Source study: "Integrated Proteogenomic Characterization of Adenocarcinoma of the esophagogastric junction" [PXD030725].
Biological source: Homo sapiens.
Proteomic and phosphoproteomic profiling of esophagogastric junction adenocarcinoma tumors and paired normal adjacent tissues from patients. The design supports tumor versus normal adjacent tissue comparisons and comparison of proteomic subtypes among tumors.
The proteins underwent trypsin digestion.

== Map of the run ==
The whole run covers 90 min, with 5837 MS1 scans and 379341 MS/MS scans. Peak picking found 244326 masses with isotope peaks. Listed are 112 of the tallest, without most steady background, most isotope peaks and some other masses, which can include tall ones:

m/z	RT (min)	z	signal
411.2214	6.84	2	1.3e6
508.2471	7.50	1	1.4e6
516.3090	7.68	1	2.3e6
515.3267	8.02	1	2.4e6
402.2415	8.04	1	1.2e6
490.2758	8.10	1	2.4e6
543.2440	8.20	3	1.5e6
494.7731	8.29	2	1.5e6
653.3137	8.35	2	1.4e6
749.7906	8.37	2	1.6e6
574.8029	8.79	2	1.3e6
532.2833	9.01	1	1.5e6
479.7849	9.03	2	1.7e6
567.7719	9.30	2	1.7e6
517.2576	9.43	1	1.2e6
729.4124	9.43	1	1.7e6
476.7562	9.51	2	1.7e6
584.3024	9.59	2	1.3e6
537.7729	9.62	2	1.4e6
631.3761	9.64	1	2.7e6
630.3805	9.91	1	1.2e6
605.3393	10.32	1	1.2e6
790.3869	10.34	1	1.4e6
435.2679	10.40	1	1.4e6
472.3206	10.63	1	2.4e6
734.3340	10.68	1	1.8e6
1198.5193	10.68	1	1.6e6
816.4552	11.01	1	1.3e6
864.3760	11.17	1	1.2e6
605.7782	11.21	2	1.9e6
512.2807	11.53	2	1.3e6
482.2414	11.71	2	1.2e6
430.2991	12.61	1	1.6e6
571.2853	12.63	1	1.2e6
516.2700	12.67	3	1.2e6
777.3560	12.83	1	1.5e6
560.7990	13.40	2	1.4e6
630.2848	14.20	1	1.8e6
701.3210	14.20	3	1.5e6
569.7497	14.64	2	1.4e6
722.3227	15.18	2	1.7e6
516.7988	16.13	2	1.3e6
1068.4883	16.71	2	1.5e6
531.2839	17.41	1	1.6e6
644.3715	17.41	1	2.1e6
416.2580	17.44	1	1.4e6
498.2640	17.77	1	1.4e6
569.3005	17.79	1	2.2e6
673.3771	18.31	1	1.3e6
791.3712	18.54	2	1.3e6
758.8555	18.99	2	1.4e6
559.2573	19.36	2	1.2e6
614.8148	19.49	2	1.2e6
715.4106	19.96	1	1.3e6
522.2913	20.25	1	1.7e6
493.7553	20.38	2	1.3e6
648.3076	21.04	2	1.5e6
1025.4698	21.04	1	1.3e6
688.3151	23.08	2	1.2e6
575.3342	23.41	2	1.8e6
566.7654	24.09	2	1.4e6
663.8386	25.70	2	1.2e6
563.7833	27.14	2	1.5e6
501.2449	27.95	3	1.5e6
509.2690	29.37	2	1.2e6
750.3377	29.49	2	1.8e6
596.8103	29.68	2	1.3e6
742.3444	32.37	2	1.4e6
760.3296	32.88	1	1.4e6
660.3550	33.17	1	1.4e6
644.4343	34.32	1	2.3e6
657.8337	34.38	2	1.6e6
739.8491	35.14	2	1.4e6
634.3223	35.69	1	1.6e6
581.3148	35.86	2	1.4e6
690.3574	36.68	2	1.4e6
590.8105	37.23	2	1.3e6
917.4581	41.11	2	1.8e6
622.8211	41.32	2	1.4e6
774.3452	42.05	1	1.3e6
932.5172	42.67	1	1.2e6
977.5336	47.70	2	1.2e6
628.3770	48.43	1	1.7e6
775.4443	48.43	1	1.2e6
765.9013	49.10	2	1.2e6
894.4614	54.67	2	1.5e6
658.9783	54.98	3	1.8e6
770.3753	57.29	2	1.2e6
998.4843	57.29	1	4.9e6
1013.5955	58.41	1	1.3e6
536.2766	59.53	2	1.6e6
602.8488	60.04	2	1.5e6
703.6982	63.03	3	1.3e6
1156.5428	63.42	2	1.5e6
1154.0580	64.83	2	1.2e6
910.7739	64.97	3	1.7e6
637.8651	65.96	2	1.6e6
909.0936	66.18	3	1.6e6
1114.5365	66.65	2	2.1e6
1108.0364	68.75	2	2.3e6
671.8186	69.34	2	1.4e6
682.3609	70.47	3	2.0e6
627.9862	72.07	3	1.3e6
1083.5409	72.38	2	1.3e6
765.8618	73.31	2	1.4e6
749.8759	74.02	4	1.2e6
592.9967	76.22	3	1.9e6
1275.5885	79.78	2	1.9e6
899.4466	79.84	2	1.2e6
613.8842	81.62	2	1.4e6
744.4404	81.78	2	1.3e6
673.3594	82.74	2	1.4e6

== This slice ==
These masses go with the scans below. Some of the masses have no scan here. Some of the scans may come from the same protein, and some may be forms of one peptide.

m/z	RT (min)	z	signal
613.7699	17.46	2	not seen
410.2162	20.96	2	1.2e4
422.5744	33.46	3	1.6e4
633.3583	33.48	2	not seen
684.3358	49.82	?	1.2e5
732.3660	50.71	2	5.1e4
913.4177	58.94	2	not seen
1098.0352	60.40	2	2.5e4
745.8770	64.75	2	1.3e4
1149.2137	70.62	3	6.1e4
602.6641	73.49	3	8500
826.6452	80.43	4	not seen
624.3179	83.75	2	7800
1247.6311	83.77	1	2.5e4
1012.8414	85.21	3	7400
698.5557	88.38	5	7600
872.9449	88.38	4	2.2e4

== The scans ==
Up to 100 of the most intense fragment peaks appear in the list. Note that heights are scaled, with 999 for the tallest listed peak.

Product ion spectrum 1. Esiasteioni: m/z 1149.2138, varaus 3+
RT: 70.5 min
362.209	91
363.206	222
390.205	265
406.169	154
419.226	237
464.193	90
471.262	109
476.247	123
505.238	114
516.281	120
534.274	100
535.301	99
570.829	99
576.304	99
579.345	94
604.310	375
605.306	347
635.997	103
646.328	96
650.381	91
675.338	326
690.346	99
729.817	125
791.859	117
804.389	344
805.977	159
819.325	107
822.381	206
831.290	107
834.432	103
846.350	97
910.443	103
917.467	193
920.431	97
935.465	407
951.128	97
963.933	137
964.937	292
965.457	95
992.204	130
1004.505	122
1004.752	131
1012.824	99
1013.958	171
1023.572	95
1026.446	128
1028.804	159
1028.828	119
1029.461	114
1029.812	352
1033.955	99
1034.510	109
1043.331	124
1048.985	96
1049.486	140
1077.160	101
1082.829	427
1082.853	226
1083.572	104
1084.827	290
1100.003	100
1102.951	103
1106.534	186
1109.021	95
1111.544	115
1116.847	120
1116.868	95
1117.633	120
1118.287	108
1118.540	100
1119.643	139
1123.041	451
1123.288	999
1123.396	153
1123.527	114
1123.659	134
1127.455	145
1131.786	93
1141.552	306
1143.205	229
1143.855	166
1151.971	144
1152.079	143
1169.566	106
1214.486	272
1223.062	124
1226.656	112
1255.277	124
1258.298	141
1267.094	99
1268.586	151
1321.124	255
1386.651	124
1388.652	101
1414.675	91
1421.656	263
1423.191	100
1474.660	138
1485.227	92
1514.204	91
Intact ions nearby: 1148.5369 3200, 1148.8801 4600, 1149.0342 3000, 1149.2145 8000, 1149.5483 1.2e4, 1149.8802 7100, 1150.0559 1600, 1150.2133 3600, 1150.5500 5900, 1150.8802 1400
What each peak is:
- 362.209: b3
- 419.226: b4
- 476.247: b5
- 604.310: b7
- 675.338: b8
- 791.859: y13 2+
- 804.389: b9
- 910.443: y7
- 917.467: b10
- 920.431: y15 2+
- 963.933: y16 2+
- 1004.505: b11
- 1048.985: y18 2+
- 1049.486: y18 2+ 13C
- 1082.829: y30 3+
- 1143.205: parent-NH3 3+
- 1268.586: y10
- 1321.124: y23 2+
Best match: VVYGGGAAEISC[Carbamidomethyl]ALAVSQEADKC[Carbamidomethyl]PTLEQYAMR picked at isotope +1 - probable

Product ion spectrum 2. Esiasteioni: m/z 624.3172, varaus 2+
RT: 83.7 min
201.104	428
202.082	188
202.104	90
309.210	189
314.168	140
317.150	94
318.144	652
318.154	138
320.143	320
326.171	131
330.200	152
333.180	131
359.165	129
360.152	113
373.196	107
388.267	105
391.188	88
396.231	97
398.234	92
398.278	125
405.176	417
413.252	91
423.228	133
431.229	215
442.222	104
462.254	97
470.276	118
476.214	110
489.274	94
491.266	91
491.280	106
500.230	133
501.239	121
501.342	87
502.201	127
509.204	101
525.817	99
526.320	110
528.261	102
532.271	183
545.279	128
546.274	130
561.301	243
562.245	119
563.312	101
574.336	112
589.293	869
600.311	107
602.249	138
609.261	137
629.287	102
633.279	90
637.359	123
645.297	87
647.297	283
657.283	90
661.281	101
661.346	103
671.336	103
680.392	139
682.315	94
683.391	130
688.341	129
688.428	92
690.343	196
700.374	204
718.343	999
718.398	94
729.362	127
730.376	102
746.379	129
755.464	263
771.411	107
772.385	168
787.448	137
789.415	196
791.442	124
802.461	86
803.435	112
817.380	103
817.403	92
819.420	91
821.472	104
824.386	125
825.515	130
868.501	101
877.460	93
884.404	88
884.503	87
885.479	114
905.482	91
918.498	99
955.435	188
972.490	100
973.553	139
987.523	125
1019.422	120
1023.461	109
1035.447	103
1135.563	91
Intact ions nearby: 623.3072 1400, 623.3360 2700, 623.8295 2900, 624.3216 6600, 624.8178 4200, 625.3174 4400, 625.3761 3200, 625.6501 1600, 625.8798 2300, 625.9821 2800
What each peak is:
- 201.104: b2-H2O
- 314.168: int(ALE)
- 318.144: y3
- 405.176: b4
- 431.229: y4
- 476.214: b5
- 561.301: a6
- 589.293: b6
- 690.343: a7
- 718.343: b7
- 817.403: b8
Best match: AFADALEVIPMA - secure

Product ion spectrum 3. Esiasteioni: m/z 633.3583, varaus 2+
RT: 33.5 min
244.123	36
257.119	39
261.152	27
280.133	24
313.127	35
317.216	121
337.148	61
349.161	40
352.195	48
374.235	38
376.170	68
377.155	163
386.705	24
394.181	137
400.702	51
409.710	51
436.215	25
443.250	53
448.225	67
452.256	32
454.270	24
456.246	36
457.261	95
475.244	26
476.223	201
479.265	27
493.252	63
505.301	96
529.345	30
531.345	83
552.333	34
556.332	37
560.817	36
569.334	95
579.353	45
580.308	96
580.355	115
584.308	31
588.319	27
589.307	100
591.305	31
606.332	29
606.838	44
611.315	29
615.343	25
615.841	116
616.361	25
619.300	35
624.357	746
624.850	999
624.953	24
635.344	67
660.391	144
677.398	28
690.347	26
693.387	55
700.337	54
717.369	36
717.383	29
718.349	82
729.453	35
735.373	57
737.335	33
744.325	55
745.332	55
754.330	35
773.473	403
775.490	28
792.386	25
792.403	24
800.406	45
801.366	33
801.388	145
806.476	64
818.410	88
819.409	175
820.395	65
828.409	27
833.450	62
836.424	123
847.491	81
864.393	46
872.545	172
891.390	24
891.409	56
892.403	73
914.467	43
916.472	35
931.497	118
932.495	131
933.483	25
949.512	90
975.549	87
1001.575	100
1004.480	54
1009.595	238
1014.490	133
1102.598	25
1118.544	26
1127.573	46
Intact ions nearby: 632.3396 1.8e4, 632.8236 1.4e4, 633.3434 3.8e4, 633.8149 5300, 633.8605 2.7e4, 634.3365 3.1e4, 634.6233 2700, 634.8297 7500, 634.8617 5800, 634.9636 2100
What each peak is:
- 257.119: b2
- 317.216: y3
- 376.170: b3-H2O
- 377.155: b3-NH3
- 394.181: b3
- 409.710: b7-H2O 2+
- 443.250: int(VIET)
- 457.261: int(IETL)
- 475.244: b4-H2O
- 476.223: b4-NH3
- 493.252: b4
- 505.301: y9 2+
- 531.345: y5
- 560.817: y10-NH3 2+
- 569.334: y10 2+
- 588.319: b5-H2O
- 589.307: b5-NH3
- 606.332: b5
- 624.357: parent-H2O 2+
- 624.850: parent-NH3 2+
- 660.391: y6
- 717.369: b6-H2O
- 718.349: b6-NH3
- 735.373: b6
- 773.473: y7
- 818.410: b7-H2O
- 819.409: b7-NH3
- 836.424: b7
- 872.545: y8
- 931.497: b8-H2O
- 932.495: b8-NH3
- 949.512: b8
- 1009.595: y9
- 1102.598: b10-NH3
Best match: QQHVIETLIGK - secure

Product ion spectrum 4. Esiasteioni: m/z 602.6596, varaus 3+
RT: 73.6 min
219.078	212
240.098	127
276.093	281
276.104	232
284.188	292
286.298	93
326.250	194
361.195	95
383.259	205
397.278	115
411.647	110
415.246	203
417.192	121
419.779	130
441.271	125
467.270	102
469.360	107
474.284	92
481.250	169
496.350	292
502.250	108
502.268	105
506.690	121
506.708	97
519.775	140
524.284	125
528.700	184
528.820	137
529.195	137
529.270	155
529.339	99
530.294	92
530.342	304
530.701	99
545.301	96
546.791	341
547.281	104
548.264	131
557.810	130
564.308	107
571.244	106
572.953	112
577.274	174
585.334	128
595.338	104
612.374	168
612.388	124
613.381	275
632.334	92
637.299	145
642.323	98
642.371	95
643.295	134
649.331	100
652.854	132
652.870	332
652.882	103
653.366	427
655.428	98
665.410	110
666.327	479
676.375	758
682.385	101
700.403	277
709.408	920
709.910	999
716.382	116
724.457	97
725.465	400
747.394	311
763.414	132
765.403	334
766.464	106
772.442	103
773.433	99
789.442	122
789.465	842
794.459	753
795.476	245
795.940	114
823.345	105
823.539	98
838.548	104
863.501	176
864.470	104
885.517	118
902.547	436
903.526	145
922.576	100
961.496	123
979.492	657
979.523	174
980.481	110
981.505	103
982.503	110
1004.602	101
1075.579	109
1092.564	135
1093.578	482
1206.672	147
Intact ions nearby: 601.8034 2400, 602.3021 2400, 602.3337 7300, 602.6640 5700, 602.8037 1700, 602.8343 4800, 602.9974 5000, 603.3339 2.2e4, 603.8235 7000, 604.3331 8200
What each peak is:
- 219.078: b2
- 276.104: b3
- 441.271: int(VLLD)
- 481.250: y9-H2O 2+
- 502.268: b5
- 529.270: y5
- 546.791: y10 2+
- 652.870: y12 2+
- 653.366: y12 2+ 13C
- 666.327: y6
- 700.403: y13-H2O 2+
- 709.408: y13 2+
- 709.910: y13 2+ 13C
- 747.394: y7-H2O
- 765.403: y7
- 794.459: y15 2+
- 864.470: y8
- 979.492: y9
- 1092.564: y10
Best match: SMGIIVLLDVVHSHASK - probable

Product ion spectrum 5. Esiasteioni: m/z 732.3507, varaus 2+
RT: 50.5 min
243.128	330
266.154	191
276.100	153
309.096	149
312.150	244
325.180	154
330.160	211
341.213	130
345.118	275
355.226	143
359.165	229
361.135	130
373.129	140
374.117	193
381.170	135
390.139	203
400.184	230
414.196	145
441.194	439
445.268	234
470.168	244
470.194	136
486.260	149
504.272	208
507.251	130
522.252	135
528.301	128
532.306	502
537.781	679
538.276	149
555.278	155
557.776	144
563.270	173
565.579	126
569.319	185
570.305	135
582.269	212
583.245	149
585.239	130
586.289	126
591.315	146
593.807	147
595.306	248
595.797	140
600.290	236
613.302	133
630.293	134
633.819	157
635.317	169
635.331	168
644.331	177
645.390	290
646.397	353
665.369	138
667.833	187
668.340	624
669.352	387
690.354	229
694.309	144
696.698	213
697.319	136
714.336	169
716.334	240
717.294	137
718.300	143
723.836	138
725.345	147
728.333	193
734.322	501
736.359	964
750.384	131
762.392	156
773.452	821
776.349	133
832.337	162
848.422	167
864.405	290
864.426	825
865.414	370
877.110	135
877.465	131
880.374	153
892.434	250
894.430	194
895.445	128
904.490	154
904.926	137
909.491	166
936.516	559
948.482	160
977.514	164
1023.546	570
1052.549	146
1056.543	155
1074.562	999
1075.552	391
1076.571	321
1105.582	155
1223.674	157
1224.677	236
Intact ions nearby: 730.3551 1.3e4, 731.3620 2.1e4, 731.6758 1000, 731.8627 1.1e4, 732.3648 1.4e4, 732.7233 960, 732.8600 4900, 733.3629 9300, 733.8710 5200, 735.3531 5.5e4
What each peak is:
- 276.100: b3
- 390.139: b4
- 470.168: b5-NH3
- 486.260: y4-H2O
- 504.272: y4
- 537.781: y9 2+
- 582.269: b6-H2O
- 583.245: b6-NH3
- 586.289: y10-NH3 2+
- 600.290: b6
- 635.317: y5
- 723.836: parent-NH3 2+
- 728.333: b7
- 736.359: y6
- 864.426: y7
- 977.514: y8
- 1056.543: y9-H2O
- 1074.562: y9
Best match: SGMNPIQTMTEVR - secure

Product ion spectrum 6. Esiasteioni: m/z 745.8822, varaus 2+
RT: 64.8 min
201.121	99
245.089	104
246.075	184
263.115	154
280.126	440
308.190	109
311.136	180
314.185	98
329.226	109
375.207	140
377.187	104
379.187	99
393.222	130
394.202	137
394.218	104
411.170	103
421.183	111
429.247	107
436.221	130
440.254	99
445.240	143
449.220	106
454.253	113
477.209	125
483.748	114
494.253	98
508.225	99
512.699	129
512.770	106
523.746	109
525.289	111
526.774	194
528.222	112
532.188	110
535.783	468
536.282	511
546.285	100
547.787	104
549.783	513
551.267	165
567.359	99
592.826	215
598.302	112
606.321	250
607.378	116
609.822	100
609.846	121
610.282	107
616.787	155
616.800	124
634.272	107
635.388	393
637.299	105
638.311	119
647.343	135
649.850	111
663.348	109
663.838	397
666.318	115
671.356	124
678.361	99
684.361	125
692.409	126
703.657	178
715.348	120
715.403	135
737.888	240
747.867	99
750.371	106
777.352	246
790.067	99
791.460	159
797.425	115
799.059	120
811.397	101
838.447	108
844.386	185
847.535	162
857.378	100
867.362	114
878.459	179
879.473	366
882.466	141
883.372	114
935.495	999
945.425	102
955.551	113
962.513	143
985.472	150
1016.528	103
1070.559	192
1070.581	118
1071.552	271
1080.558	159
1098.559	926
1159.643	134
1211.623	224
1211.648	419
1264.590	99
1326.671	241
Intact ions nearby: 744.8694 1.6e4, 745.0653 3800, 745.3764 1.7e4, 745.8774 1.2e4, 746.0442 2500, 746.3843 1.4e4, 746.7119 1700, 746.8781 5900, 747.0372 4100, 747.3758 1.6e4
What each peak is:
- 280.126: y2
- 549.783: b11 2+
- 606.321: b12 2+
- 635.388: b6
- 663.348: b13 2+
- 692.409: b7
- 878.459: b9
- 935.495: b10
- 1070.559: a11
- 1080.558: b11-H2O
- 1098.559: b11
- 1211.648: b12
- 1264.590: y12
Best match: LITHGLGGEGYLNF - secure

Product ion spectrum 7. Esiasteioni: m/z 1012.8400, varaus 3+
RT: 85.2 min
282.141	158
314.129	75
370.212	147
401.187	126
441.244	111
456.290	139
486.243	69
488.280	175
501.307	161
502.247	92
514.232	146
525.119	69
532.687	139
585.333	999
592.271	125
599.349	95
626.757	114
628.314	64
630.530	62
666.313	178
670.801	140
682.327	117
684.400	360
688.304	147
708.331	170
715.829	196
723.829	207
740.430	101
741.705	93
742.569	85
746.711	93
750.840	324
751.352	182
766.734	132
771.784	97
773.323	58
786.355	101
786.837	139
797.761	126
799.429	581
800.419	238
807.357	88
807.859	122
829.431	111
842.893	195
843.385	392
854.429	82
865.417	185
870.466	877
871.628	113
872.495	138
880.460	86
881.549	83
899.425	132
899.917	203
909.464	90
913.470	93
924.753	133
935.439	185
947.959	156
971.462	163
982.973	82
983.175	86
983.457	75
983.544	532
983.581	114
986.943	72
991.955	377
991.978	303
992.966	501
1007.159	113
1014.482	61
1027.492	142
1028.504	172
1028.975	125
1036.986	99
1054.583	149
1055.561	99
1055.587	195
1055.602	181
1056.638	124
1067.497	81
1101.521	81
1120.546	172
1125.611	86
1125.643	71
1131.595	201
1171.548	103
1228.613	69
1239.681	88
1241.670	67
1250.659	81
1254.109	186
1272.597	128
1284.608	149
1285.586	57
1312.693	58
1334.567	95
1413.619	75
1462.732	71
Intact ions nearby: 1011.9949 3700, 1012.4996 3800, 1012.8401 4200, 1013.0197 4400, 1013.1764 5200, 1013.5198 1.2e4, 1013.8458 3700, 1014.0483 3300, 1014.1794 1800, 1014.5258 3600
What each peak is:
- 282.141: b3
- 401.187: int(APMT)
- 488.280: y4
- 514.232: b5
- 585.333: y5
- 682.327: b7
- 684.400: y6
- 799.429: y7
- 807.357: b15 2+
- 807.859: b15 2+ 13C
- 842.893: b16 2+
- 870.466: y8
- 899.425: b17 2+
- 909.464: b9
- 982.973: b19-H2O 2+
- 983.457: b19-NH3 2+
- 983.544: y9
- 991.978: b19 2+
- 1007.159: parent-NH3 3+
- 1027.492: b20 2+
- 1054.583: y10
- 1055.587: y10 13C
- 1125.611: y11
- 1239.681: y12
- 1312.693: y25 2+
- 1413.619: b13
Best match: [Acetyl]-AAPMTPAARPEDYEAALNAALADVPELAR - secure

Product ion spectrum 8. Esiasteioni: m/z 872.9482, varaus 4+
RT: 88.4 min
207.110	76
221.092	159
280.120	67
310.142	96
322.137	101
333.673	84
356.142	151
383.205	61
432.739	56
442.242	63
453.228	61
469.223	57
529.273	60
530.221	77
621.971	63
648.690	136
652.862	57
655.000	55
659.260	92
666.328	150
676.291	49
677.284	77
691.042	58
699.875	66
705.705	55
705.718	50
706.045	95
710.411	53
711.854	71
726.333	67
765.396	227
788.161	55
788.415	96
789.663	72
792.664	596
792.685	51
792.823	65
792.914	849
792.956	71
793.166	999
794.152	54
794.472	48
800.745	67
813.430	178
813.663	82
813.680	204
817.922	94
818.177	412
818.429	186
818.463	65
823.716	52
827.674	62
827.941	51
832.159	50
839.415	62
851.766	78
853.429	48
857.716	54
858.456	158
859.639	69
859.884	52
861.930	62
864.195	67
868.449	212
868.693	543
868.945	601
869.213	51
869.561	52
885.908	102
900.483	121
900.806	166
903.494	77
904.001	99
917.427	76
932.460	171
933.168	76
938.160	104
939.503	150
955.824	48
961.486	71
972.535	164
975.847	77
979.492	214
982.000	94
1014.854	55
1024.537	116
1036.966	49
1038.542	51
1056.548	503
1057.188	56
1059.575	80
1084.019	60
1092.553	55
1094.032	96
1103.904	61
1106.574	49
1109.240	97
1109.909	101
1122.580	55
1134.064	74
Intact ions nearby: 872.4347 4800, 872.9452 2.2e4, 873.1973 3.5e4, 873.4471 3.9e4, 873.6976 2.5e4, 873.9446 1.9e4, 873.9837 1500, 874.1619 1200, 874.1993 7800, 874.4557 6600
Relative to scan 4, this peptide measures about 1682.81 Da heavier. The peaks in common include scan 4's y5, y6, y7, y9, y12 2+ and y15 2+.
What each peak is:
- 221.092: b2
- 322.137: b3
- 333.673: y6 2+
- 356.142: int(PEE)
- 383.205: y7 2+
- 432.739: y8 2+
- 442.242: y4
- 529.273: y5
- 530.221: b5-H2O
- 652.862: y12 2+
- 659.260: b6-H2O
- 666.328: y6
- 677.284: b6
- 705.718: y20 3+
- 726.333: int(PEELQE)
- 765.396: y7
- 792.664: y29 4+
- 792.914: y29 4+ 13C
- 793.166: y29 4+ 13C2
- 794.472: y15 2+
- 817.922: y30 4+
- 868.449: parent-H2O 4+
- 868.693: parent-NH3 4+
- 868.945: parent-NH3 4+ 13C
- 885.908: b16 2+
- 900.483: y25 3+
- 903.494: y17 2+
- 904.001: y17 2+ 13C
- 938.160: y26 3+
- 961.486: y9-H2O
- 979.492: y9
- 1056.548: y29 3+
- 1084.019: b20-H2O 2+
- 1106.574: y21-H2O 2+
- 1109.240: y31 3+
- 1134.064: b21-NH3 2+
Best match: YGTPEELQELVDTAHSMGIIVLLDVVHSHASK - secure

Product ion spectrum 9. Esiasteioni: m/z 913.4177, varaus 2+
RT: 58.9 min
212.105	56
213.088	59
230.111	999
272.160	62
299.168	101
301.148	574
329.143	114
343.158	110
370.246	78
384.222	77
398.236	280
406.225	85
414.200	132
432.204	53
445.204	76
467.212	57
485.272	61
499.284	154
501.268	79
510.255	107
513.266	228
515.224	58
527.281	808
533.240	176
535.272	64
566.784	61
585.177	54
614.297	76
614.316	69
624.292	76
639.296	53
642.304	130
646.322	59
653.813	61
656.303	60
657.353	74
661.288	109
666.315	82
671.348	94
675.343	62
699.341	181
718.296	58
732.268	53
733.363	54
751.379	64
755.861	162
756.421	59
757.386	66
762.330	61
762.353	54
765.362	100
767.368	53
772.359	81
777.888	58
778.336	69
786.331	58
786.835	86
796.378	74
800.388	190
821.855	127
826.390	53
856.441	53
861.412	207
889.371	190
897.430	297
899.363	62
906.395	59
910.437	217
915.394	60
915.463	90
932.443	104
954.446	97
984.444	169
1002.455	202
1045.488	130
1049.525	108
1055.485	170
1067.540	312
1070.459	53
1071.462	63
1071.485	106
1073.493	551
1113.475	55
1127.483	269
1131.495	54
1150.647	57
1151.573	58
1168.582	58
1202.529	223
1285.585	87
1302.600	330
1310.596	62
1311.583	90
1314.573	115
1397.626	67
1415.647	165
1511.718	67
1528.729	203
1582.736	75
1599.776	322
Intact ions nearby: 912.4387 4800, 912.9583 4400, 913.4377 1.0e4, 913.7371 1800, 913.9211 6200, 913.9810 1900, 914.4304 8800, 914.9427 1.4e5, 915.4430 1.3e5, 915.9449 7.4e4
What each peak is:
- 384.222: b4
- 406.225: y4
- 485.272: a5
- 513.266: b5
- 535.272: y5
- 666.315: y6
- 671.348: a6
- 699.341: b6
- 899.363: b8-NH3
- 910.437: y8
- 1070.459: y9
- 1071.462: y9 13C
- 1127.483: y10
Best match: ALAQEWGC[Carbamidomethyl]PFMETSAK - probable

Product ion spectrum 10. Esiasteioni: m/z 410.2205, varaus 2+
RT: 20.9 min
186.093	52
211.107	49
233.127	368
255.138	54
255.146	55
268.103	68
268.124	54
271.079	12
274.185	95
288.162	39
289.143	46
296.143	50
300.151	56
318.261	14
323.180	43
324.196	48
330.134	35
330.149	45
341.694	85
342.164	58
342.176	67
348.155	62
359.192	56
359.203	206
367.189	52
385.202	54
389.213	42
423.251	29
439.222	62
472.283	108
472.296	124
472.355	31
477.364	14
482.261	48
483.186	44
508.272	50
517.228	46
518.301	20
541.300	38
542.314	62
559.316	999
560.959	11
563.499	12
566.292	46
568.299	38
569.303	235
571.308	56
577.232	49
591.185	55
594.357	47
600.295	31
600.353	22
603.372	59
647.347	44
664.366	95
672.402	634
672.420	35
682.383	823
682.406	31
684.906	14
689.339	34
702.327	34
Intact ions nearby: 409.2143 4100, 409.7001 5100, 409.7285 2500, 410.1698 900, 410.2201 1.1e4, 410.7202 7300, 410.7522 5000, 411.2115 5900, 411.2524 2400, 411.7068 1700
What each peak is: nothing assigned
Best match: unassigned

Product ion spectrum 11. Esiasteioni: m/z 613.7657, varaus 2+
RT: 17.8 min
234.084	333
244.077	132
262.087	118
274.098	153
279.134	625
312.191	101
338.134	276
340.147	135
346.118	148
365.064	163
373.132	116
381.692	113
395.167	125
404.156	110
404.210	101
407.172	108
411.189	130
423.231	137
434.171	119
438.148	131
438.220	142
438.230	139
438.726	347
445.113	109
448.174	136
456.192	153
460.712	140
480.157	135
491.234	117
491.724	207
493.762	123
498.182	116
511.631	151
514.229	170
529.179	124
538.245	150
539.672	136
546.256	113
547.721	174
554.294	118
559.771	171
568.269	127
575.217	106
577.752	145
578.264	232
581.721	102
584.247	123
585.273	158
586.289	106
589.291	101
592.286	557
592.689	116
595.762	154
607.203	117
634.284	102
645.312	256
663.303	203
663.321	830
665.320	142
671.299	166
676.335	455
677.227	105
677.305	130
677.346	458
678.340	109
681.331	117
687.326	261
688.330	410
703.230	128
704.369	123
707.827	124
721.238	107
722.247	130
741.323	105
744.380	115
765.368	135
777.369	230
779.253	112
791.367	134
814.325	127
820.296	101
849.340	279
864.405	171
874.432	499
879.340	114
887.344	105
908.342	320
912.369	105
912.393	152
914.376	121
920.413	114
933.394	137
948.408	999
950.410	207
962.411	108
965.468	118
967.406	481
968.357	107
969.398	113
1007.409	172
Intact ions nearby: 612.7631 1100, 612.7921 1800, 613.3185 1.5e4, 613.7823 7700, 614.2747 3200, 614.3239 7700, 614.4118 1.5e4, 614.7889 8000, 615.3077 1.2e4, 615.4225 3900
What each peak is:
- 244.077: b2-H2O
- 262.087: b2
- 279.134: y2
- 514.229: b9-H2O 2+
- 607.203: b5
- 703.230: b6-H2O
- 721.238: b6
- 849.340: b7
- 864.405: y7
- 920.413: a8
- 948.408: b8
- 965.468: y8
Best match: C[Carbamidomethyl]TTDENKVPY - secure

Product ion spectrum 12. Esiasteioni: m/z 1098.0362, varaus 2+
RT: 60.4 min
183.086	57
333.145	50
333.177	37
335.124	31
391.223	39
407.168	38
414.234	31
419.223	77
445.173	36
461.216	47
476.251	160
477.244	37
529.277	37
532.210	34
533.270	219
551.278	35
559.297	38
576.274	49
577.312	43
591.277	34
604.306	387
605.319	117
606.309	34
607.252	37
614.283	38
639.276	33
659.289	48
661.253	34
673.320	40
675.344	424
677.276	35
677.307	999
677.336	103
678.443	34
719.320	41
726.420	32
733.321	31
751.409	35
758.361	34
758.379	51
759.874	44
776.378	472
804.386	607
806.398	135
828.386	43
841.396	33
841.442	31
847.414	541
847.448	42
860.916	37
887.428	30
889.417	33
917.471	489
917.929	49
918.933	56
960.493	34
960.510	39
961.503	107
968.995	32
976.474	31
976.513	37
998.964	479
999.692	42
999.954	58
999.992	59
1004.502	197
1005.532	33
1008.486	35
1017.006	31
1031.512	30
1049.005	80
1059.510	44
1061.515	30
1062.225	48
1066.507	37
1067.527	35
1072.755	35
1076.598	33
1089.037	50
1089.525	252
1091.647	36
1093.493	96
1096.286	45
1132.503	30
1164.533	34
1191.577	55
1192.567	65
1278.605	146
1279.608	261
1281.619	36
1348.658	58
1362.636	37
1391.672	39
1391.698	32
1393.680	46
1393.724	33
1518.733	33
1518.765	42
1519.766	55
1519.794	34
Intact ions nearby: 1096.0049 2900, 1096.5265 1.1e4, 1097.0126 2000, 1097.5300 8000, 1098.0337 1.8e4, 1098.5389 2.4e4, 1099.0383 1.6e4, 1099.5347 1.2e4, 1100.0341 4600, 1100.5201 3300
What each peak is:
- 333.177: y3
- 419.223: b4
- 476.251: b5
- 533.270: b6
- 604.306: b7
- 659.289: y6-H2O
- 675.344: b8
- 677.307: y6
- 758.361: y7-H2O
- 776.378: y7
- 804.386: b9
- 847.414: y8
- 917.471: b10
- 960.493: y9
- 976.513: a11
- 998.964: y20 2+
- 1004.502: b11
- 1089.037: parent-H2O 2+
- 1089.525: parent-NH3 2+
- 1164.533: b12
- 1191.577: y11
- 1278.605: y12
- 1348.658: b14
- 1391.672: y13
- 1518.765: b16
- 1519.766: b16 13C
Best match: VVYGGGAAEISC[Carbamidomethyl]ALAVSQEADK - secure

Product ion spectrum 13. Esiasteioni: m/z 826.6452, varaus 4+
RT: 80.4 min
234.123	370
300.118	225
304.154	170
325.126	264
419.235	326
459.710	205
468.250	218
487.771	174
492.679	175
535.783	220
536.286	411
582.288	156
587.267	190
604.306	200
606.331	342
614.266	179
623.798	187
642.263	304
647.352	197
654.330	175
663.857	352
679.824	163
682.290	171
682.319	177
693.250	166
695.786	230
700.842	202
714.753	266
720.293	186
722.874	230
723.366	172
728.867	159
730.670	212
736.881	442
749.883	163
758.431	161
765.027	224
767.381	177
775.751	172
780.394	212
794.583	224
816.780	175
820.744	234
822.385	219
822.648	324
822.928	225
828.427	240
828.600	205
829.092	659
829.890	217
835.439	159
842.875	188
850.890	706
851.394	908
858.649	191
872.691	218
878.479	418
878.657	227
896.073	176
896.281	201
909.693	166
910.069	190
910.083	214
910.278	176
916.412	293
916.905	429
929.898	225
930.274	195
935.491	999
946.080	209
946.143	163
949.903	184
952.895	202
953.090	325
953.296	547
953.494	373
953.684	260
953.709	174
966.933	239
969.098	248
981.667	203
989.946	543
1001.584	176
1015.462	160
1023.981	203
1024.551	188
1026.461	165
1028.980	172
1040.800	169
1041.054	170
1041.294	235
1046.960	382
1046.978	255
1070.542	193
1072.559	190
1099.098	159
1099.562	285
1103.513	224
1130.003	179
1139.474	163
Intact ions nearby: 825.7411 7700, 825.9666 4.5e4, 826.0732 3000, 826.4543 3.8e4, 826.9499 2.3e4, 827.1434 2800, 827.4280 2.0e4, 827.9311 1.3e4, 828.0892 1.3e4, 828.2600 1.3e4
Compared with scan 6, the neutral mass is about 1812.80 Da heavier. Recurring here: scan 6's b9, b10 and b12 2+.
What each peak is:
- 419.235: y3
- 468.250: b10 2+
- 606.331: b12 2+
- 647.352: y5
- 654.330: b13-H2O 2+
- 700.842: y11 2+
- 736.881: b14 2+
- 822.385: y13 2+
- 850.890: y14 2+
- 851.394: y14 2+ 13C
- 878.479: b9
- 916.412: y15 2+
- 916.905: y15 2+ 13C
- 935.491: b10
- 989.946: y16 2+
- 1026.461: y27 3+
- 1046.978: y17 2+
- 1103.513: y18 2+
Best match: LITHGLGGEGYLNFMGNEFGHPEWLDFPR - probable

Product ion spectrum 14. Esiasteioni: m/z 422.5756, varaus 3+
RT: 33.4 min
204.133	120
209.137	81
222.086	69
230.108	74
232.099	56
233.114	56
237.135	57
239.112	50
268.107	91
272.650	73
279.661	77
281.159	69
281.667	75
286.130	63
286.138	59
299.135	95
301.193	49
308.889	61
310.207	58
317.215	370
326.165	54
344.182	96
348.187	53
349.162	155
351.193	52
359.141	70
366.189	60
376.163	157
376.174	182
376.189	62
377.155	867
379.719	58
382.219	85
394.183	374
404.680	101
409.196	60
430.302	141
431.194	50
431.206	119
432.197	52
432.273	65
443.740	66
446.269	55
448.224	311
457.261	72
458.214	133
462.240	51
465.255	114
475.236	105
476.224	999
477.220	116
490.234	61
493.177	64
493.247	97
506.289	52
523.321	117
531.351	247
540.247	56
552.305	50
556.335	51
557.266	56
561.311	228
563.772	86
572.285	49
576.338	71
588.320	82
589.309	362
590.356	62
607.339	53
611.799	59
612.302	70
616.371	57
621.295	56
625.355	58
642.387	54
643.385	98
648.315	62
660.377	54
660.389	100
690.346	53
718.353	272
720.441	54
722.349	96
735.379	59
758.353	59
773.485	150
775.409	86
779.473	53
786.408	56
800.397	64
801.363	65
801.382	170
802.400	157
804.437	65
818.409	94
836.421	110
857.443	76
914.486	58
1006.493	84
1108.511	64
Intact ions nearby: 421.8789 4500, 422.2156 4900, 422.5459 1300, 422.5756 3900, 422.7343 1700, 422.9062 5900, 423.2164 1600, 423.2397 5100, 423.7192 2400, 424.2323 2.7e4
The same neutral mass as scan 3, at another charge and at about the same time. Recurring here: scan 3's b3, b4, b6, b7, y3, y5, y6 and y7.
What each peak is:
- 204.133: y2
- 237.135: int(HV)
- 239.112: b2-H2O
- 317.215: y3
- 344.182: int(IET)
- 366.189: a3
- 376.174: b3-H2O
- 377.155: b3-NH3
- 394.183: b3
- 430.302: y4
- 457.261: int(IETL)
- 465.255: a4
- 475.236: b4-H2O
- 476.224: b4-NH3
- 493.247: b4
- 531.351: y5
- 588.320: b5-H2O
- 589.309: b5-NH3
- 642.387: y6-H2O
- 660.389: y6
- 718.353: b6-NH3
- 735.379: b6
- 773.485: y7
- 818.409: b7-H2O
- 836.421: b7
Best match: QQHVIETLIGK - secure

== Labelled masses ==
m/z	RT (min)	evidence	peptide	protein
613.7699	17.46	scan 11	C[Carbamidomethyl]TTDENKVPY	GAR1
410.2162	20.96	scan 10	unassigned	-
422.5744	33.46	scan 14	QQHVIETLIGK	CCT5
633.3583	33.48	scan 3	QQHVIETLIGK	CCT5
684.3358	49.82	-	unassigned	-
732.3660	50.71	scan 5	SGMNPIQTMTEVR	CCT5
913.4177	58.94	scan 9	ALAQEWGC[Carbamidomethyl]PFMETSAK	RAP2C
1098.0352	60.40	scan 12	VVYGGGAAEISC[Carbamidomethyl]ALAVSQEADK	CCT5
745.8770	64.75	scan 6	LITHGLGGEGYLNF	GBE1
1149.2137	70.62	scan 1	VVYGGGAAEISC[Carbamidomethyl]ALAVSQEADKC[Carbamidomethyl]PTLEQYAMR picked at isotope +1	CCT5
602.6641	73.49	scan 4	SMGIIVLLDVVHSHASK	GBE1
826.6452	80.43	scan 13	LITHGLGGEGYLNFMGNEFGHPEWLDFPR	GBE1
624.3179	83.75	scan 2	AFADALEVIPMA	CCT5
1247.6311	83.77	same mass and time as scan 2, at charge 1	AFADALEVIPMA	CCT5
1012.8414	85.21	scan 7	[Acetyl]-AAPMTPAARPEDYEAALNAALADVPELAR	GBE1
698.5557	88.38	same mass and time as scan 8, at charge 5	YGTPEELQELVDTAHSMGIIVLLDVVHSHASK	GBE1
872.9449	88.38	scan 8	YGTPEELQELVDTAHSMGIIVLLDVVHSHASK	GBE1

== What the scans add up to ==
- Scans 1, 2, 3, 5, 12 and 14: 5 peptides of T-complex protein 1 subunit epsilon (CCT5, P48643). These scans cover residues 418-461, 466-478 and 503-513 of its 541 residues.
- Scans 4, 6, 7, 8 and 13: 5 peptides of 1,4-alpha-glucan-branching enzyme (GBE1, Q04446). These scans cover residues 2-30, 263-294 and 525-553 of its 702 residues.